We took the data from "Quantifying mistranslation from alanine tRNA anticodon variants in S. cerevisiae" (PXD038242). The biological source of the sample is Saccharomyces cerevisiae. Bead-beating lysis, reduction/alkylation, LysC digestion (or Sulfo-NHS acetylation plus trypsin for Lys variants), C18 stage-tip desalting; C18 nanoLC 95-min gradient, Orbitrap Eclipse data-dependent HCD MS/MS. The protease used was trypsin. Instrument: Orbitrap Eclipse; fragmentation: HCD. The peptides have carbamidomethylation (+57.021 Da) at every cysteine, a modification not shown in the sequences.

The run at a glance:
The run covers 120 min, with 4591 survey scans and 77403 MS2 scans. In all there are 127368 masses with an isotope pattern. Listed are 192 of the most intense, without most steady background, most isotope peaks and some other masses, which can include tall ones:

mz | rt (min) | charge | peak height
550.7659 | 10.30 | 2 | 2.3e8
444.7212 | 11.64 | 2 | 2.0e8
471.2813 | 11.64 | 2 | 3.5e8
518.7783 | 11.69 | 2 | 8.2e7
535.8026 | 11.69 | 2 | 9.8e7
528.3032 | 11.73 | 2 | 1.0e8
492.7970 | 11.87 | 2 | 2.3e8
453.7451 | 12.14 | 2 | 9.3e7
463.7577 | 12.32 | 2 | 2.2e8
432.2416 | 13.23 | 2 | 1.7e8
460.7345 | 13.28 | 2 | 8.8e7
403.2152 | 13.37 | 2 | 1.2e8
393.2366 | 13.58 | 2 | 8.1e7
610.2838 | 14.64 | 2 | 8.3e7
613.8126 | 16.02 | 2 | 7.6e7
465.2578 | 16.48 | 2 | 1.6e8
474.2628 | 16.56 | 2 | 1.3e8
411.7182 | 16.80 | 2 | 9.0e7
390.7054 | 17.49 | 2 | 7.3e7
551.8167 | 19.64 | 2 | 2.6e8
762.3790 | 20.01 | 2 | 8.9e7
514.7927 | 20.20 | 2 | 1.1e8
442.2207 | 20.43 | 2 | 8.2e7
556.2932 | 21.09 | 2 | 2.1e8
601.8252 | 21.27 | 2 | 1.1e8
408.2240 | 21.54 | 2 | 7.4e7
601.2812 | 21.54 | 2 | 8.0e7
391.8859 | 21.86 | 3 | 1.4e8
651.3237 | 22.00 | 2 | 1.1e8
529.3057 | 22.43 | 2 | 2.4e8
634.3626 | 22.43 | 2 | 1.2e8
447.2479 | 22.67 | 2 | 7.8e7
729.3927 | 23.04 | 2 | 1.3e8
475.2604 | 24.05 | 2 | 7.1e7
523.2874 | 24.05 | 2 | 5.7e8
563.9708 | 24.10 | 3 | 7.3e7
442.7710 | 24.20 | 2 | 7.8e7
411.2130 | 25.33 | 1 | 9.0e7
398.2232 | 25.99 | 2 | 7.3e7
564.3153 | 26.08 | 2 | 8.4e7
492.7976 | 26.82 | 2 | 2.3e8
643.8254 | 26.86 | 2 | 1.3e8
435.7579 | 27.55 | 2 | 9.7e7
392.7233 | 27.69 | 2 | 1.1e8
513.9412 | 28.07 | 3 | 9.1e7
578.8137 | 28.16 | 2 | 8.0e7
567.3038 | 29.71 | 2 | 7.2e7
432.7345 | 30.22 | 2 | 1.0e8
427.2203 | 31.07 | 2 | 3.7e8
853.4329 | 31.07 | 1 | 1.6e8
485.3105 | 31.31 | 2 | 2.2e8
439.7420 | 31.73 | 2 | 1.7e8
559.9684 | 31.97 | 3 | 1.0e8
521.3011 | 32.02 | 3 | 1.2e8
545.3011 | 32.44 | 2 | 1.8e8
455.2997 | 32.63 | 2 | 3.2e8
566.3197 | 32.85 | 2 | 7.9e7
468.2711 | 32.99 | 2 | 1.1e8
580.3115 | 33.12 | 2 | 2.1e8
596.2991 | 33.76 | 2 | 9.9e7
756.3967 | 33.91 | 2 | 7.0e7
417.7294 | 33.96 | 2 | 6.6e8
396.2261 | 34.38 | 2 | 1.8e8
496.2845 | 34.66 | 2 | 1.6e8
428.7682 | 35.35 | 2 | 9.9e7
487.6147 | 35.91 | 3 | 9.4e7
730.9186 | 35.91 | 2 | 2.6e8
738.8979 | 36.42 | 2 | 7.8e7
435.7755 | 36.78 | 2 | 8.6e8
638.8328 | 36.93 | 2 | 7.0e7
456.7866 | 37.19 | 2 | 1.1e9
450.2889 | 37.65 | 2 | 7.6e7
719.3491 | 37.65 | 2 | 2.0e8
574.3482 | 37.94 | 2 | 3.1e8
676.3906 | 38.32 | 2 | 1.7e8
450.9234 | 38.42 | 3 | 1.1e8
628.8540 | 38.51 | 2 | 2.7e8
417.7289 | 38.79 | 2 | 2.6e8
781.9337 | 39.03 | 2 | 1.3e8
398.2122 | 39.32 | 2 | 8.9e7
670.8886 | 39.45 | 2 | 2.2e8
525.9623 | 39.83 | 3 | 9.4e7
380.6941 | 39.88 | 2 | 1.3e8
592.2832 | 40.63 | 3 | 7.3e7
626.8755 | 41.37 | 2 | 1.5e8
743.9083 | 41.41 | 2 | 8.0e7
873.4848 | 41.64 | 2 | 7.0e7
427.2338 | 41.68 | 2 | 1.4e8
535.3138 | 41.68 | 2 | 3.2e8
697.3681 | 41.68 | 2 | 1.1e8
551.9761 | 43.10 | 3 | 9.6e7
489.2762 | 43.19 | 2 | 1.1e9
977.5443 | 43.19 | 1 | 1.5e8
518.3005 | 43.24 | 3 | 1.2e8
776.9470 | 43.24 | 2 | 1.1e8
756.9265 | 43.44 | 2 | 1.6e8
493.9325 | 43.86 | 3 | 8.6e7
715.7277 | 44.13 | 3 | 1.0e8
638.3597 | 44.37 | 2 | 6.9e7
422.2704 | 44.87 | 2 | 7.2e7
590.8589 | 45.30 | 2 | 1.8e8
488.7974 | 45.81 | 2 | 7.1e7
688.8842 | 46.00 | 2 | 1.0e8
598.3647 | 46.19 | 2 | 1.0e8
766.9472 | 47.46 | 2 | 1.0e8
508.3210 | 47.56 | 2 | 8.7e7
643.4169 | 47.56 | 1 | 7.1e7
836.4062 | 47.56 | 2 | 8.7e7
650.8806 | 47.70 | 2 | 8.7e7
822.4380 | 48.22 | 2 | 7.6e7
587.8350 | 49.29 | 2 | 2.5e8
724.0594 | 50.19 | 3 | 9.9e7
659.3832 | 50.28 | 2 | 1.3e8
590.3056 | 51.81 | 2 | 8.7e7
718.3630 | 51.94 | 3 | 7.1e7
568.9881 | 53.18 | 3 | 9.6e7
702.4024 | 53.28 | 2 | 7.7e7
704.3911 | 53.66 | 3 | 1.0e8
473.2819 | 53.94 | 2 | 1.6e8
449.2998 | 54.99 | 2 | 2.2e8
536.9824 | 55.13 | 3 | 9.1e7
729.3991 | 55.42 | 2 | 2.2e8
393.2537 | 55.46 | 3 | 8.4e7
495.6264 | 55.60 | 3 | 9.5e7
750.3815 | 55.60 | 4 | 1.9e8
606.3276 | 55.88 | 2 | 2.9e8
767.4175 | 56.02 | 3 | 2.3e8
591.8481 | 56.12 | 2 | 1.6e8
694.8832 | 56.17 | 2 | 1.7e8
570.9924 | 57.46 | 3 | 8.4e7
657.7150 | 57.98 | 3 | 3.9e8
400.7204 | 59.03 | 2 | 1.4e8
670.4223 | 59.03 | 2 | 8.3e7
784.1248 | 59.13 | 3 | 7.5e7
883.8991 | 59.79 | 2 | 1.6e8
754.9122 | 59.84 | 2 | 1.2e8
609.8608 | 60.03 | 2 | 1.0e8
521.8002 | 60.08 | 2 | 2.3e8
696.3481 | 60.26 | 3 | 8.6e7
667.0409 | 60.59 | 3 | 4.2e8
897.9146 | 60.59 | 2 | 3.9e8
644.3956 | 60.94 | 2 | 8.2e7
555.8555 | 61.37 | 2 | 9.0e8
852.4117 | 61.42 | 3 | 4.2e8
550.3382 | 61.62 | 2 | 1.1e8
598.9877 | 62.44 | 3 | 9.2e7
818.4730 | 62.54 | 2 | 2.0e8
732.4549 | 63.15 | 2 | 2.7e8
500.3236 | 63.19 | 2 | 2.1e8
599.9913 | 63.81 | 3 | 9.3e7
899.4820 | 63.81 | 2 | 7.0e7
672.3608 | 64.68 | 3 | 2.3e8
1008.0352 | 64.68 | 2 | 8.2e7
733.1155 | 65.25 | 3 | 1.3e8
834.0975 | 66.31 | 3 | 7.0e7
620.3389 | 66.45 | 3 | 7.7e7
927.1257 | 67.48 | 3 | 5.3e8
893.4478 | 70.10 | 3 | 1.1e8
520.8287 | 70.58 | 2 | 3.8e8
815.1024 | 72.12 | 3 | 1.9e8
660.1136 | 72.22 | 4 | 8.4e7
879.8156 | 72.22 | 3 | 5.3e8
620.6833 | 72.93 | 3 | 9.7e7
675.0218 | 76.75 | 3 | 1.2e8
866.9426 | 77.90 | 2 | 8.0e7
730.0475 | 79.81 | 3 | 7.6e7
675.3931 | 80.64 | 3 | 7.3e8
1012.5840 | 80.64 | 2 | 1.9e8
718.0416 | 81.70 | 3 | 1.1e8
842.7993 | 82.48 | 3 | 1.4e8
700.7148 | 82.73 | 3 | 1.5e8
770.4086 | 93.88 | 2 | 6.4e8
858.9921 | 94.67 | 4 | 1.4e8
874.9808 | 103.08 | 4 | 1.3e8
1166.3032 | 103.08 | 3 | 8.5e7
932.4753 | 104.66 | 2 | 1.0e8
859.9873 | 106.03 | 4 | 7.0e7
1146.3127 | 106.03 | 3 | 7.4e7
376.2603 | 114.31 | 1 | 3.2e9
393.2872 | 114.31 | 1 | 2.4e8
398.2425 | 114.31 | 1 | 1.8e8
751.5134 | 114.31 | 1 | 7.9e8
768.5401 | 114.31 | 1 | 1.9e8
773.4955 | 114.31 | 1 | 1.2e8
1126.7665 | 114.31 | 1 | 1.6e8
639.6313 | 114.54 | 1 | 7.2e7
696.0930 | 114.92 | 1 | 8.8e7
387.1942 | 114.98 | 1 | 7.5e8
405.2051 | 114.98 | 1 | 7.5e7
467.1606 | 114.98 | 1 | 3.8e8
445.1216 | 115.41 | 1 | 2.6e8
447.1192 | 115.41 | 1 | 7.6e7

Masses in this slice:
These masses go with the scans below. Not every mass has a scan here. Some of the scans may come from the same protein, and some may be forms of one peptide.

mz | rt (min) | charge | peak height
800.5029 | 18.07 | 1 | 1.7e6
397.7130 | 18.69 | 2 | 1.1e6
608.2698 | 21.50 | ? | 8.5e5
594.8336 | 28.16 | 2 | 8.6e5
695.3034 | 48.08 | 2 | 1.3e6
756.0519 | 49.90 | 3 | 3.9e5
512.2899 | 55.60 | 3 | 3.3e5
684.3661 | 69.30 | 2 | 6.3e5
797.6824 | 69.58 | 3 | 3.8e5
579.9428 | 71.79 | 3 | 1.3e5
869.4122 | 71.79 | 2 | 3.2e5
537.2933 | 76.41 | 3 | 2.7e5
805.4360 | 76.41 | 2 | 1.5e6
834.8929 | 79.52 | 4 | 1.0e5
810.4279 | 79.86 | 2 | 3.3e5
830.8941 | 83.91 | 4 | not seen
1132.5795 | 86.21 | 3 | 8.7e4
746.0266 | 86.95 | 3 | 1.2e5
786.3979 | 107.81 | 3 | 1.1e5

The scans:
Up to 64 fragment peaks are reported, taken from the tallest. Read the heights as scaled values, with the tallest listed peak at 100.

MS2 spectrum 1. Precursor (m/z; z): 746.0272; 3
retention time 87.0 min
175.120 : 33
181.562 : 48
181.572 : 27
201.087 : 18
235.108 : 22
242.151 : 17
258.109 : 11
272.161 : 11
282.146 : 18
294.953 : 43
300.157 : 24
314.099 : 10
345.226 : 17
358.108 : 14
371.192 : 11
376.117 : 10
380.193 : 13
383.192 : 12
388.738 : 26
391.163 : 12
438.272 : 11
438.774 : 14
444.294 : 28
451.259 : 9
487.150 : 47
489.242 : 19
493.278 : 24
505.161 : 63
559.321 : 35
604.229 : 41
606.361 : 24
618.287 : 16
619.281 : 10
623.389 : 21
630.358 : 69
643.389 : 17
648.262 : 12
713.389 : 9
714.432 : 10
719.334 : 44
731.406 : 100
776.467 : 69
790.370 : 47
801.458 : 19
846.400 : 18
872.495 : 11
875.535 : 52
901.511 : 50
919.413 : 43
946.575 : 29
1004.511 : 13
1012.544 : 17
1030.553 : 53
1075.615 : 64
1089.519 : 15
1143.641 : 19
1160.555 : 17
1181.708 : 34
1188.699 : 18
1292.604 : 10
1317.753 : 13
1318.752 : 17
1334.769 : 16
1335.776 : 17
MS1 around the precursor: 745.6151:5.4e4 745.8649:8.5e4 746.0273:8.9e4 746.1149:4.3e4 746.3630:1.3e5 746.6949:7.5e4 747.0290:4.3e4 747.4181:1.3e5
Peak annotations:
175.120	y1
489.242	y4
618.287	y5
719.334	y6
790.370	y7
919.413	y8
1089.519	y9
1160.555	y10
391.163	b3
648.262	b5
846.400	b7
235.108	a2
Sequence: DFQEQVVVMAK[+42.0106]EATEDAQR [99%]
From: Exocyst complex component SEC6 (SEC6, P32844)

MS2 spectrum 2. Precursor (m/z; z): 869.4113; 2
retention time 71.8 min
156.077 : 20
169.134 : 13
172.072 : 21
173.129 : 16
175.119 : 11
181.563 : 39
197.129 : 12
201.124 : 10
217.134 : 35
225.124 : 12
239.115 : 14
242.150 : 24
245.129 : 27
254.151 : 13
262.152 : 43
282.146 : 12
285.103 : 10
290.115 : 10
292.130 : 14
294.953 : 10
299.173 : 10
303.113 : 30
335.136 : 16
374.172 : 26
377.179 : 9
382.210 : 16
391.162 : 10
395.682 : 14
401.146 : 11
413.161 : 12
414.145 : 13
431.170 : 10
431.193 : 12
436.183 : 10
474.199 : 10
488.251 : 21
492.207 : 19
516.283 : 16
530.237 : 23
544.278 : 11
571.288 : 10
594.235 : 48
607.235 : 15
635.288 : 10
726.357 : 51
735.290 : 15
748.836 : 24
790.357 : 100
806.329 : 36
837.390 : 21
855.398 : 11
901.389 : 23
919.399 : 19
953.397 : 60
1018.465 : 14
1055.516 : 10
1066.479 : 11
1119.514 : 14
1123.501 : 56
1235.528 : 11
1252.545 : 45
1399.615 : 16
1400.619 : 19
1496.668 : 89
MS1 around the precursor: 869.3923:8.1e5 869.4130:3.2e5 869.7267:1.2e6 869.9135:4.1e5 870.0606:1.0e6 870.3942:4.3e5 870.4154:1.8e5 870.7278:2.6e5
Peak annotations:
175.119	y1
262.152	y2
377.179	y3
492.207	y4
607.235	y5
735.290	y6
806.329	y7
953.397	y8
1066.479	y9
1123.501	y10
1252.545	y11
1399.615	y12
1496.668	y13
748.836	y13²⁺
242.150	b2
474.199	y4-H2O
1235.528	y11-NH3
225.124	b2-NH3
374.172	int. PFE
431.193	int. PFEG
544.278	int. PFEGL
1400.619	y12 iso1
Sequence: LQPFEGLFAQDDDSR [99%]
From: Conserved oligomeric Golgi complex subunit 6 (COG6, P53959)

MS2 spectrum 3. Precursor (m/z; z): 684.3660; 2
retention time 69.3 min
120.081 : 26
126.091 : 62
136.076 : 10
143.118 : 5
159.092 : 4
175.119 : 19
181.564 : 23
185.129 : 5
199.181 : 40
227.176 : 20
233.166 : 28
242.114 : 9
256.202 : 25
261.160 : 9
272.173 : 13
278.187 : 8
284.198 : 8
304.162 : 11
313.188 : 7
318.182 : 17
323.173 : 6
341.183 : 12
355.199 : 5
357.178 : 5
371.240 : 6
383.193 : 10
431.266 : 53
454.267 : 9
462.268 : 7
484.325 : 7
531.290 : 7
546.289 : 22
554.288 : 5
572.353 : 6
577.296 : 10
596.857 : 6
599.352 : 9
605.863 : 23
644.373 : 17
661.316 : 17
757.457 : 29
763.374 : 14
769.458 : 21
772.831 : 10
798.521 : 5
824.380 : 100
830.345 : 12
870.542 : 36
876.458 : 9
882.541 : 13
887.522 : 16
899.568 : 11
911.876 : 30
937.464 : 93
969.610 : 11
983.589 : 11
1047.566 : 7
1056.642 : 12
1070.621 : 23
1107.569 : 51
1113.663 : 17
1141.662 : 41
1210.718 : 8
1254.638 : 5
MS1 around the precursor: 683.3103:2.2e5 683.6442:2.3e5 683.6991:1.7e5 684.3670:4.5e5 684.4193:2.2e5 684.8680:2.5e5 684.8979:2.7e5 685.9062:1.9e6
Peak annotations:
175.119	y1
304.162	y2
546.289	y4
661.316	y5
824.380	y6
937.464	y7
1107.569	y8
554.288	y8²⁺
1254.638	y9
261.160	b2
431.266	b3
233.166	a2
120.081	immonium F
126.091	immonium K(ac)-NH3
136.076	immonium Y
143.118	immonium K(ac)
Sequence: LFK[+42.0106]IYDLEER [99%]
From: Exocyst complex component SEC6 (SEC6, P32844)

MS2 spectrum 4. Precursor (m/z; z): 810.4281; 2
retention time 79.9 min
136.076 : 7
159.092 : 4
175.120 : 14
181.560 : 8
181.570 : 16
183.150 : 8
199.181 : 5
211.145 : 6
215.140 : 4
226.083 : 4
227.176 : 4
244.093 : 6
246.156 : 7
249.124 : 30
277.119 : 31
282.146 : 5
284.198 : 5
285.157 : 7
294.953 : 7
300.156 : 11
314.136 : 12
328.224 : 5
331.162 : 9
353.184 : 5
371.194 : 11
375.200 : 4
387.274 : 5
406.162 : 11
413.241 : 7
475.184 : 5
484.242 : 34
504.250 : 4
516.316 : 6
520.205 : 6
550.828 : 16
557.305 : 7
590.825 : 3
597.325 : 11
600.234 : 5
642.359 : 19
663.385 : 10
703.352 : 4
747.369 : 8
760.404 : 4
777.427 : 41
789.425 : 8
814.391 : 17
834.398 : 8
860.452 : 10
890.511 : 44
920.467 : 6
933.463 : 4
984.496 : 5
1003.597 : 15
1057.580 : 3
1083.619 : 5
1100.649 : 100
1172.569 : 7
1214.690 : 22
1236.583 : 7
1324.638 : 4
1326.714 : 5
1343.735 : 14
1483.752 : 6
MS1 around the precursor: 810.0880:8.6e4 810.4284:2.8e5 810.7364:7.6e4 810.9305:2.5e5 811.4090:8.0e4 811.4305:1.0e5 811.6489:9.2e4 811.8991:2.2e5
Peak annotations:
175.120	y1
387.274	y3
516.316	y4
663.385	y5
777.427	y6
890.511	y7
1003.597	y8
1100.649	y9
550.828	y9²⁺
1214.690	y10
1343.735	y11
277.119	b2
406.162	b3
520.205	b4
760.404	y6-NH3
1083.619	y9-NH3
1326.714	y11-NH3
600.234	b5-NH3
249.124	a2
183.150	int. PI-CO
199.181	int. II-CO
211.145	int. PI
226.083	int. EN-H2O
227.176	int. II
244.093	int. EN
504.250	int. INFE
Sequence: FEENPIINFEIVR [99%]
From: Conserved oligomeric Golgi complex subunit 6 (COG6, P53959)

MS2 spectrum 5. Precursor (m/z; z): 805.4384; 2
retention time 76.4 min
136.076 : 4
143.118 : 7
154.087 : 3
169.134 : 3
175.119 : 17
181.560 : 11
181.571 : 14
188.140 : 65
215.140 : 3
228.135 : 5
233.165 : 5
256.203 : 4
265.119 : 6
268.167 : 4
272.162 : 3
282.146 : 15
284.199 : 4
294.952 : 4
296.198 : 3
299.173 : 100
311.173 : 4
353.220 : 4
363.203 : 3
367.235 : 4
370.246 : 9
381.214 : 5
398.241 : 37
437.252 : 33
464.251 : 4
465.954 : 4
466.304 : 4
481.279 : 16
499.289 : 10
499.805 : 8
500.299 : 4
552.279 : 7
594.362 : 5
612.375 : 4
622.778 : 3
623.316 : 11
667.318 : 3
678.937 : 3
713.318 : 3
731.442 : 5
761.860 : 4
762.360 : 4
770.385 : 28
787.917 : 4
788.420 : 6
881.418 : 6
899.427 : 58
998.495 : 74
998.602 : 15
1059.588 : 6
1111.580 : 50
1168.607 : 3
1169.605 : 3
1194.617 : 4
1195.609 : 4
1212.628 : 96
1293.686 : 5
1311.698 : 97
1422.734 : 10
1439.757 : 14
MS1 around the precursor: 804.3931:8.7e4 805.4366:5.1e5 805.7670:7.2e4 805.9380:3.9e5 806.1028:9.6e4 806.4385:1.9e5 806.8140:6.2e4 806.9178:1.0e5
Peak annotations:
175.119	y1
437.252	y3
552.279	y4
623.316	y5
770.385	y6
899.427	y7
998.495	y8
1111.580	y9
1212.628	y10
1311.698	y11
1439.757	y12
299.173	b2
398.241	b3
499.289	b4
612.375	b5
881.418	y7-H2O
1194.617	y10-H2O
1195.609	y10-NH3
1293.686	y11-H2O
1422.734	y12-NH3
282.146	b2-NH3
381.214	b3-NH3
481.279	b4-H2O
594.362	b5-H2O
143.118	a1
370.246	a3
215.140	int. TL
228.135	int. QV
136.076	immonium Y
Sequence: K[+42.0106]QVTLVEFADYVR [99%]
From: Trans-aconitate 3-methyltransferase (TMT1, P32643)

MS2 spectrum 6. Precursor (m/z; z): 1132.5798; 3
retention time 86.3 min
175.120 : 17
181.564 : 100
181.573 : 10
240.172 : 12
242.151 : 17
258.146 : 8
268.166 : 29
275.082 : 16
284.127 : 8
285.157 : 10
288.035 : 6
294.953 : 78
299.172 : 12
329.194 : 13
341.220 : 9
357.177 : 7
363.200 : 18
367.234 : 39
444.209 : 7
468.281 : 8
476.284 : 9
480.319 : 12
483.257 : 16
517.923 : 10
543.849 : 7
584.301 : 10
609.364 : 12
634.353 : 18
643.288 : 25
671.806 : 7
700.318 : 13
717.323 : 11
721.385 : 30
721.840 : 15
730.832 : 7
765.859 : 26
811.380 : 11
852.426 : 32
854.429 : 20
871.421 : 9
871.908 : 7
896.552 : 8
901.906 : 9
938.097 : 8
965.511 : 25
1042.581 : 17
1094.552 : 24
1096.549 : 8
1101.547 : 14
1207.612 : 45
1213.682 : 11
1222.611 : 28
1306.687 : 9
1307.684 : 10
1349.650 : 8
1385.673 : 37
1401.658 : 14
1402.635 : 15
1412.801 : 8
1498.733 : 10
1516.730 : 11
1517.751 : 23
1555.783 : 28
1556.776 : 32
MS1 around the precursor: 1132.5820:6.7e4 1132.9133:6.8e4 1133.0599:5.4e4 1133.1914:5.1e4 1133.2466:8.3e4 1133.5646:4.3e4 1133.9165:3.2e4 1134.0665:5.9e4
Peak annotations:
175.120	y1
363.200	y3
476.284	y4
634.353	y6
721.385	y7
852.426	y8
965.511	y9
483.257	y9²⁺
1094.552	y10
1222.611	y11
1385.673	y12
1555.783	y14
242.151	b2
357.177	b3
854.429	b7
1556.776	b13
341.220	int. K[+42.0106]GL
367.234	int. PK[+42.0106]V
468.281	int. TPK[+42.0106]V
480.319	int. PK[+42.0106]VI
609.364	int. PK[+42.0106]VIE
Sequence: LQDETPK[+42.0106]VIEYPTNK[+42.0106]GLYQEIMSGTISTR [90%]
From: Exocyst complex component SEC6 (SEC6, P32844)

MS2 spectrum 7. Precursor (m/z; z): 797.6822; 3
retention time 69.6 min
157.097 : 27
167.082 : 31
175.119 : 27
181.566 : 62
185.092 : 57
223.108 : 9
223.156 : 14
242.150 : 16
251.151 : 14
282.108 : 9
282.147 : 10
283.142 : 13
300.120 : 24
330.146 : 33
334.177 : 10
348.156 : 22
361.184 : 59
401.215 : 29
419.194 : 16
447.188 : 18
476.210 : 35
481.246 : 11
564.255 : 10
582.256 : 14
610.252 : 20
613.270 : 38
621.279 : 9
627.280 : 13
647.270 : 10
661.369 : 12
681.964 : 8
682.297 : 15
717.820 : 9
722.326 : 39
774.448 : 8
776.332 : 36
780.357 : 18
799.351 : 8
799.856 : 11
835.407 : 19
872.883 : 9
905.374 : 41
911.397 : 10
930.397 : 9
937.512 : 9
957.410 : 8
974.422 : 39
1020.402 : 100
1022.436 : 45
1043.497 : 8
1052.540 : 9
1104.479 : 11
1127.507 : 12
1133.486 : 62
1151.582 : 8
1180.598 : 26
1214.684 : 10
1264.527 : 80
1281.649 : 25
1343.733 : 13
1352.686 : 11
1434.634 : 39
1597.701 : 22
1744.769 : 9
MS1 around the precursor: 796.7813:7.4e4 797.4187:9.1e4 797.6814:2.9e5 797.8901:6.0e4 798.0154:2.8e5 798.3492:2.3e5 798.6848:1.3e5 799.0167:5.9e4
Peak annotations:
175.119	y1
361.184	y3
476.210	y4
613.270	y5
776.332	y6
905.374	y7
1020.402	y8
1133.486	y9
1264.527	y10
1434.634	y11
717.820	y11²⁺
1597.701	y12
799.351	y12²⁺
1744.769	y13
872.883	y13²⁺
930.397	y14²⁺
1022.436	y16²⁺
681.964	y16³⁺
185.092	b2
348.156	b3
647.270	b6
1127.507	b9
564.255	b9²⁺
167.082	b2-H2O
330.146	b3-H2O
157.097	a2
282.108	int. PSD-H2O
300.120	int. PSD
334.177	int. YK[+42.0106]
447.188	int. PSDF
481.246	int. FYK[+42.0106]
610.252	int. PSDFY
780.357	int. PSDFYK[+42.0106]
682.297	y16³⁺ iso1
799.856	y12²⁺ iso1
Sequence: PSYPSDFYK[+42.0106]MIDEYHDGER [99%]
From: Trans-aconitate 3-methyltransferase (TMT1, P32643)

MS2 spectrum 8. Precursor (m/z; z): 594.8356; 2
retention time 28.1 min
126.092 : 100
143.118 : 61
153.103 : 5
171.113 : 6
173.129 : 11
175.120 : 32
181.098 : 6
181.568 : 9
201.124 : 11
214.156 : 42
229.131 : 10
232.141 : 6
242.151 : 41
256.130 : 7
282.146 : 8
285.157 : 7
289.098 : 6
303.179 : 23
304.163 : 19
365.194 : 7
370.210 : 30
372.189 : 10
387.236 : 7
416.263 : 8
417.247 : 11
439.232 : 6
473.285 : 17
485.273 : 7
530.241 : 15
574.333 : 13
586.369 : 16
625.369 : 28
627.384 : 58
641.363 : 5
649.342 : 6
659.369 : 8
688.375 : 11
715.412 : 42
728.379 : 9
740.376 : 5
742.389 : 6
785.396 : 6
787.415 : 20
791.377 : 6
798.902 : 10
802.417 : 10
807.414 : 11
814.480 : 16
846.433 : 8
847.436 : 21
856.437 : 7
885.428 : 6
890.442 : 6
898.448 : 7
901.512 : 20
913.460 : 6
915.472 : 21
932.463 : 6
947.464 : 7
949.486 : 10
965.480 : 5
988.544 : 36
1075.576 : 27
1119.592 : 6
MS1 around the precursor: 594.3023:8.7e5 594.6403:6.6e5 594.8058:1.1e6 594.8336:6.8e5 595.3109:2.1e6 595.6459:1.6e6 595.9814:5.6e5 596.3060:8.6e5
Peak annotations:
175.120	y1
303.179	y2
416.263	y3
586.369	y4
715.412	y5
814.480	y6
901.512	y7
988.544	y8
1075.576	y9
201.124	b2
173.129	a2
126.092	immonium K(ac)-NH3
143.118	immonium K(ac)
Sequence: LSSSVEK[+42.0106]IQR [99%]
From: Conserved oligomeric Golgi complex subunit 6 (COG6, P53959)

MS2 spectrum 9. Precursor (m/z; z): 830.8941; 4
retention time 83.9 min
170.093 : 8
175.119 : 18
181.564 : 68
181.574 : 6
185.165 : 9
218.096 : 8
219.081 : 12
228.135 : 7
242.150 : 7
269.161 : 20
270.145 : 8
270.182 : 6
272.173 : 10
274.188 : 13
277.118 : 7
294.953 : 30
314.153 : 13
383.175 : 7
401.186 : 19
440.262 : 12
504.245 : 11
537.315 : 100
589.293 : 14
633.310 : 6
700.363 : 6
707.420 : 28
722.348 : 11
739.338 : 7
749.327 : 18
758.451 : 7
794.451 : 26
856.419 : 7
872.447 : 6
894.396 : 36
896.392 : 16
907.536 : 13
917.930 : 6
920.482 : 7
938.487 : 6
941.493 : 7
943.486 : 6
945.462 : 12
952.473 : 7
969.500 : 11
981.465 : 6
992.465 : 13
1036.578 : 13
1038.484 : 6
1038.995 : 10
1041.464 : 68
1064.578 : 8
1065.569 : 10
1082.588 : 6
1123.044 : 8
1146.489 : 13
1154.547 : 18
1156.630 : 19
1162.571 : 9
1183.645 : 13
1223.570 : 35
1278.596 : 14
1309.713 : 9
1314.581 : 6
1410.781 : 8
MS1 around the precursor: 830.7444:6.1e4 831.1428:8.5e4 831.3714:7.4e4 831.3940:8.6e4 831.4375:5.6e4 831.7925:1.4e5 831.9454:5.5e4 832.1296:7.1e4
Peak annotations:
175.119	y1
274.188	y2
589.293	y5
749.327	y6
896.392	y7
1146.489	y9
917.930	b15²⁺
1038.484	b17²⁺
1123.044	b19-NH3²⁺
218.096	a2
739.338	int. PELFHD
1038.995	b17²⁺ iso1
Sequence: NMLK[+42.0106]DSHLDPELFHDIQVSYFCAEDVR [65%] / [+42.0106]-NMLKDSHLDPELFHDIQVSYFCAEDVR [25%]
Localization is not certain.
From: Trans-aconitate 3-methyltransferase (TMT1, P32643)

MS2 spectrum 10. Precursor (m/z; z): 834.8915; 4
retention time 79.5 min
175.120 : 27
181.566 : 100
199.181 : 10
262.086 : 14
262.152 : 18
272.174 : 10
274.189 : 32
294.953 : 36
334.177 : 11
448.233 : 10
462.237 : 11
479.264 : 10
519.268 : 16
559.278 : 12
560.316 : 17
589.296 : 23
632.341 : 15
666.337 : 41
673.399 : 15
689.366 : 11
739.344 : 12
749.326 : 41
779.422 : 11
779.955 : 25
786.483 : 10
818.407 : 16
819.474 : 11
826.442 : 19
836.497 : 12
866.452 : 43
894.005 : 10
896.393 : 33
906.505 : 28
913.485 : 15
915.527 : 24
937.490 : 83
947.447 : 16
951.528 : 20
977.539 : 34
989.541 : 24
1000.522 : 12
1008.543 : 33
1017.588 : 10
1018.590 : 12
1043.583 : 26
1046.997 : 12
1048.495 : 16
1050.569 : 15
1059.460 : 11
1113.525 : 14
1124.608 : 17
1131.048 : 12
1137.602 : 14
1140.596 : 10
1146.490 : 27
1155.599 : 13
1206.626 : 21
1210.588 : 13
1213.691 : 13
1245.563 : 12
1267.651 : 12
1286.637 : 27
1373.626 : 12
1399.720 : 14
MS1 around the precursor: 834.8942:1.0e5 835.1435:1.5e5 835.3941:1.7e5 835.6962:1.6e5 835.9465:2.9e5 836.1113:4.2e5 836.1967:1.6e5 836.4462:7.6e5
Peak annotations:
175.120	y1
274.189	y2
589.296	y5
749.326	y6
896.393	y7
1059.460	y8
1146.490	y9
1245.563	y10
1373.626	y11
262.086	b2
Sequence: NM[+15.9949]LK[+42.0106]DSHLDPELFHDIQVSYFCAEDVR [90%]
From: Trans-aconitate 3-methyltransferase (TMT1, P32643)

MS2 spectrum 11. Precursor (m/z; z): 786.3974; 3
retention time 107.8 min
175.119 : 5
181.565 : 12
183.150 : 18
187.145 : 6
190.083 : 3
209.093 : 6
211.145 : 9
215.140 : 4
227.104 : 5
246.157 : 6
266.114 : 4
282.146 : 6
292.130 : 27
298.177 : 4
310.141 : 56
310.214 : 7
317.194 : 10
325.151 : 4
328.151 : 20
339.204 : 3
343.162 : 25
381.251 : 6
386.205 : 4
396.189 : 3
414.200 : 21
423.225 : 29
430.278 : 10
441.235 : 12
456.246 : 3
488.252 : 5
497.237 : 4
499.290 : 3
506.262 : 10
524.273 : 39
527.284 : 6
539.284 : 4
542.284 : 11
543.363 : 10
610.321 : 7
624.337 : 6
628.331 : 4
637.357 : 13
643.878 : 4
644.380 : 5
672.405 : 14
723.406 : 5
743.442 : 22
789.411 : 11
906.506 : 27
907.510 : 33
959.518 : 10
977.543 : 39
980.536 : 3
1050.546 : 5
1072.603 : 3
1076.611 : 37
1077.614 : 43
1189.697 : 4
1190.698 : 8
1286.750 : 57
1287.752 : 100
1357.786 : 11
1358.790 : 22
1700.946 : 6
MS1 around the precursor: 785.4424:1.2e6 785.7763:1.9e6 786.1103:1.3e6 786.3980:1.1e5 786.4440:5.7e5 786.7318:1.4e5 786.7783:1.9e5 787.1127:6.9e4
Peak annotations:
175.119	y1
789.411	y7
959.518	y8
1072.603	y9
386.205	y7-H2O²⁺
Sequence: [+42.0106]-SSDPLQQVCDLIK[+42.0106]GDLSLER [60%]
From: Exocyst complex component SEC6 (SEC6, P32844), if the peptide is right

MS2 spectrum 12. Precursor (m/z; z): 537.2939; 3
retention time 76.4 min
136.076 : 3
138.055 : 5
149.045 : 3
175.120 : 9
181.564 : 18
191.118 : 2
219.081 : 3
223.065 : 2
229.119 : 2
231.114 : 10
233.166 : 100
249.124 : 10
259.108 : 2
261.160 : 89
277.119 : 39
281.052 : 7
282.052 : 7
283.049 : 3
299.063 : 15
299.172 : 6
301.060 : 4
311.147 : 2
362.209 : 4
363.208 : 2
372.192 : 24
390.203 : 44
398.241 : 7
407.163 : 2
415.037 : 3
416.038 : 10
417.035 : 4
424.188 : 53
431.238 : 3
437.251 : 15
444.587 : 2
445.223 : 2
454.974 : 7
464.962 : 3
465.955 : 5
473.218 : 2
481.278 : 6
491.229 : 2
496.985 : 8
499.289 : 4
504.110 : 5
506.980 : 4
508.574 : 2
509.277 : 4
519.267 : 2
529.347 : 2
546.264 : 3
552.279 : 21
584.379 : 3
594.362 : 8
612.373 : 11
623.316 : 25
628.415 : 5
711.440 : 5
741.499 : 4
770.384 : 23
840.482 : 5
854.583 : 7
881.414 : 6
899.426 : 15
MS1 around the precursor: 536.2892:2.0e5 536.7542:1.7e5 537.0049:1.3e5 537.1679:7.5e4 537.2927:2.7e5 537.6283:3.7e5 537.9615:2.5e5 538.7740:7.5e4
The same neutral mass as scan 5, at another charge and at about the same time. Shared peaks include that scan's b4, b5, y1, y3, y4, y5, y6 and y7.
Peak annotations:
175.120	y1
437.251	y3
552.279	y4
623.316	y5
770.384	y6
899.426	y7
299.172	b2
398.241	b3
499.289	b4
612.373	b5
711.440	b6
840.482	b7
881.414	y7-H2O
481.278	b4-H2O
594.362	b5-H2O
584.379	a5
136.076	immonium Y
Sequence: K[+42.0106]QVTLVEFADYVR [99%]
From: Trans-aconitate 3-methyltransferase (TMT1, P32643)

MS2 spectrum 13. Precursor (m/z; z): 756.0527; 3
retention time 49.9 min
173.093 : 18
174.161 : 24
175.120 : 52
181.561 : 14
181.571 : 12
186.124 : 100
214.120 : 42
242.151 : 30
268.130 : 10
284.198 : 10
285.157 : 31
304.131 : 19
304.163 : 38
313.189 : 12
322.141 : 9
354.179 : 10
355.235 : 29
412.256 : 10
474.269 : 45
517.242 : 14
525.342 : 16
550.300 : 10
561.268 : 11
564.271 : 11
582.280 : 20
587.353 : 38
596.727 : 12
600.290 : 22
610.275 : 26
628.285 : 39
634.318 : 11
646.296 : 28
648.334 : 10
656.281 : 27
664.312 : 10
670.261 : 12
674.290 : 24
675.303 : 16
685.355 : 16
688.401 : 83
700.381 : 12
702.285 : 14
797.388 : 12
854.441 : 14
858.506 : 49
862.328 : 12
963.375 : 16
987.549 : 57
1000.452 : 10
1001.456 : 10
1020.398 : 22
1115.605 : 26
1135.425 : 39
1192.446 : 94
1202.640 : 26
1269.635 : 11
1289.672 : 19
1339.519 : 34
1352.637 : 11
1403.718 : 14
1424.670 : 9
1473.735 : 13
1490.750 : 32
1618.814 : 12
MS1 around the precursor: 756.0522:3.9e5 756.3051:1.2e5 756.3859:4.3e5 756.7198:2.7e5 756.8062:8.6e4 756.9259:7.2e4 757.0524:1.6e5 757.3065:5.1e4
Peak annotations:
175.120	y1
304.163	y2
474.269	y3
587.353	y4
688.401	y5
858.506	y6
987.549	y7
1115.605	y8
1202.640	y9
1289.672	y10
1403.718	y11
1490.750	y12
1618.814	y13
214.120	b2
285.157	b3
648.334	b6
1473.735	y12-NH3
268.130	b3-NH3
354.179	b4-H2O
517.242	b5-H2O
186.124	a2
242.151	int. LQ
284.198	int. LK[+42.0106]
304.131	int. ASY-H2O
322.141	int. ASY
Sequence: NVASYLQSNSSQEK[+42.0106]TLK[+42.0106]ER [90%]
From: Citrate synthase, peroxisomal (CIT2, P08679)

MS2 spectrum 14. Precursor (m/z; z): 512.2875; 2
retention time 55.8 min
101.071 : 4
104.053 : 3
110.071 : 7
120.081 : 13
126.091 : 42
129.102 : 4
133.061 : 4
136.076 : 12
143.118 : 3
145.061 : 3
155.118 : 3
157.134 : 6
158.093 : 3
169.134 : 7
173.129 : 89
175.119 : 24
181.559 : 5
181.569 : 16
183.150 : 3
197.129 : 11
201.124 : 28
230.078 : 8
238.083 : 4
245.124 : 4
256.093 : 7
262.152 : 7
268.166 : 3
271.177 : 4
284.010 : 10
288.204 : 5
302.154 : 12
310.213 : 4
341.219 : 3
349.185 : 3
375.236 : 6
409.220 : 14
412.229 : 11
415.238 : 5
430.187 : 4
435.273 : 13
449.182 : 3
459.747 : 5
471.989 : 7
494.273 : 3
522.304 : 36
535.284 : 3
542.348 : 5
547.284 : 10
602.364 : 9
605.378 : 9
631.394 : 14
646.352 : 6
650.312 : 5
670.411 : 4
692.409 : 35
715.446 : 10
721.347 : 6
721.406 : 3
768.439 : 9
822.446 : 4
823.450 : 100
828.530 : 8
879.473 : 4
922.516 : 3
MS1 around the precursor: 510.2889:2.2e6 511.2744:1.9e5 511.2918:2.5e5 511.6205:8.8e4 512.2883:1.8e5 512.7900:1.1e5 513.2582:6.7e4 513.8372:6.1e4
Peak annotations:
175.119	y1
262.152	y2
409.220	y3
522.304	y4
692.409	y5
823.450	y6
412.229	y6²⁺
922.516	y7
201.124	b2
158.093	y1-NH3
245.124	y2-NH3
173.129	a2
302.154	int. MK[+42.0106]
415.238	int. MK[+42.0106]L
104.053	immonium M
120.081	immonium F
126.091	immonium K(ac)-NH3
143.118	immonium K(ac)
Sequence: TVMK[+42.0106]LFSR [99%]
From: Exocyst complex component SEC6 (SEC6, P32844)

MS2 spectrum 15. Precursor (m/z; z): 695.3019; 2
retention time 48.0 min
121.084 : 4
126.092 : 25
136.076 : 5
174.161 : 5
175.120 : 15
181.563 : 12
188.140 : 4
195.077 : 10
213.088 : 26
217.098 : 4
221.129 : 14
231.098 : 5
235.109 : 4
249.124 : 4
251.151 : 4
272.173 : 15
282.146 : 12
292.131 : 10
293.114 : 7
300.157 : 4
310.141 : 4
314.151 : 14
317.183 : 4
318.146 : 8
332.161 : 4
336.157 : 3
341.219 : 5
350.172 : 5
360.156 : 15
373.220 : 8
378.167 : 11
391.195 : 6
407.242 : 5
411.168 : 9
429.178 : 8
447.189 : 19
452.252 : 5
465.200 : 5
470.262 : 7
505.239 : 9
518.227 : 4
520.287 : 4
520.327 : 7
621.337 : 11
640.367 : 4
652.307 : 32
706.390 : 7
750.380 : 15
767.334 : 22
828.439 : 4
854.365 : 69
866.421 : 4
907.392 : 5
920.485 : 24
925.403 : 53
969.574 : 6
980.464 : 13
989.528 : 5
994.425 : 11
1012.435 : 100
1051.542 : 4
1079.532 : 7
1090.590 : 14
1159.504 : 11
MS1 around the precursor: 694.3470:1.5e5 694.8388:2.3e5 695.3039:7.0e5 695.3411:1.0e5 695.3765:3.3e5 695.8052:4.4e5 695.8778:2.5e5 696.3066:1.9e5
Peak annotations:
175.120	y1
391.195	y3
505.239	y4
652.307	y5
767.334	y6
854.365	y7
925.403	y8
1012.435	y9
1159.504	y10
231.098	b2
378.167	b3
465.200	b4
907.392	y8-H2O
994.425	y9-H2O
213.088	b2-H2O
360.156	b3-H2O
447.189	b4-H2O
518.227	b5-H2O
350.172	a3
217.098	int. FS-H2O
221.129	int. TF-CO
235.109	int. FS
249.124	int. TF
318.146	int. TFS-H2O
336.157	int. TFS
Sequence: [+42.0106]-STFSASDFNSER [99%]
From: Trans-aconitate 3-methyltransferase (TMT1, P32643)

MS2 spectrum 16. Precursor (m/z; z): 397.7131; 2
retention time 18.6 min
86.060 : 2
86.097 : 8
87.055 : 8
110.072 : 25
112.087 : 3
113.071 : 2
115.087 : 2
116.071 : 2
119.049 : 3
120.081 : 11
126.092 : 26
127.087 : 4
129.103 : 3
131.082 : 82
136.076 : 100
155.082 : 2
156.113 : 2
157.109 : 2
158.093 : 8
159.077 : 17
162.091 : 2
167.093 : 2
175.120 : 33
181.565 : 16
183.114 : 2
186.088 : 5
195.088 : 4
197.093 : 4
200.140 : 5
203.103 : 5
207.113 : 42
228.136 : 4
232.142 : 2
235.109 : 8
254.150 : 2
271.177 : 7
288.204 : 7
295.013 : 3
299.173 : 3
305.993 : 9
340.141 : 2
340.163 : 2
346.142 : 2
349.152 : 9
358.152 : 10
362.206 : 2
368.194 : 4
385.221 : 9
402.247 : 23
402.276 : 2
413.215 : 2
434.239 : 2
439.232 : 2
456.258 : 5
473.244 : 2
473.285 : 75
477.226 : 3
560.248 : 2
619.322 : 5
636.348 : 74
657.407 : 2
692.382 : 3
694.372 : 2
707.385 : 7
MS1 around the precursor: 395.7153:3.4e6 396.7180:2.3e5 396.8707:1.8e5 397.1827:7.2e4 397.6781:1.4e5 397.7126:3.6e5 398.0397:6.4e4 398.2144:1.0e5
Peak annotations:
175.120	y1
288.204	y2
402.247	y3
473.285	y4
636.348	y5
707.385	y6
159.077	b2
157.109	y1-H2O
158.093	y1-NH3
271.177	y2-NH3
385.221	y3-NH3
456.258	y4-NH3
619.322	y5-NH3
131.082	a2
186.088	int. AN
200.140	int. NL-CO
207.113	int. AY-CO
228.136	int. NL
235.109	int. AY
299.173	int. ANL
349.152	int. YAN
86.097	immonium L/I
87.055	immonium N
112.087	immonium R-NH3
136.076	immonium Y
Sequence: SAYANLR [99%]
From: Trans-aconitate 3-methyltransferase (TMT1, P32643)

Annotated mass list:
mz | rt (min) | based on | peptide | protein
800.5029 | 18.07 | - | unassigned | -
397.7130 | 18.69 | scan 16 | SAYANLR | TMT1
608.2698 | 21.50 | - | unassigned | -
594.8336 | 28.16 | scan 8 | LSSSVEK[+42.0106]IQR | COG6
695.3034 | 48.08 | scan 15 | [+42.0106]-STFSASDFNSER | TMT1
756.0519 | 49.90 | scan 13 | NVASYLQSNSSQEK[+42.0106]TLK[+42.0106]ER | CIT2
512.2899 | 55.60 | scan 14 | TVMK[+42.0106]LFSR | SEC6
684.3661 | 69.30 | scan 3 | LFK[+42.0106]IYDLEER | SEC6
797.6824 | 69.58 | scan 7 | PSYPSDFYK[+42.0106]MIDEYHDGER | TMT1
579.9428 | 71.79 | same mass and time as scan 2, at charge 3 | LQPFEGLFAQDDDSR | COG6
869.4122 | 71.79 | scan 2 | LQPFEGLFAQDDDSR | COG6
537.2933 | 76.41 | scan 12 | K[+42.0106]QVTLVEFADYVR | TMT1
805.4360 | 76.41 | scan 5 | K[+42.0106]QVTLVEFADYVR | TMT1
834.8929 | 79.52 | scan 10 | NM[+15.9949]LK[+42.0106]DSHLDPELFHDIQVSYFCAEDVR | TMT1
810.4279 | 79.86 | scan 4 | FEENPIINFEIVR | COG6
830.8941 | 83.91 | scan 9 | NMLK[+42.0106]DSHLDPELFHDIQVSYFCAEDVR (site uncertain) | TMT1
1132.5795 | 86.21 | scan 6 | LQDETPK[+42.0106]VIEYPTNK[+42.0106]GLYQEIMSGTISTR | SEC6
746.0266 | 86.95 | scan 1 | DFQEQVVVMAK[+42.0106]EATEDAQR | SEC6
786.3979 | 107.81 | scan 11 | [+42.0106]-SSDPLQQVCDLIK[+42.0106]GDLSLER (uncertain) | SEC6, if the peptide is right

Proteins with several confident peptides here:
- Scans 1, 3, 6 and 14: 4 peptides of Exocyst complex component SEC6 (SEC6, P32844). These scans cover residues 154-180, 214-223 and 259-287 of its 805 residues. Scan 11 may belong here too.
- Scans 2, 4 and 8: 3 peptides of Conserved oligomeric Golgi complex subunit 6 (COG6, P53959). These scans cover residues 228-237, 510-522 and 670-684 of its 839 residues.
- Scans 5, 7, 9, 10, 12, 15 and 16: 5 peptides of Trans-aconitate 3-methyltransferase (TMT1, P32643). These scans cover residues 2-13, 19-37, 134-140, 189-215 and 232-244 of its 299 residues.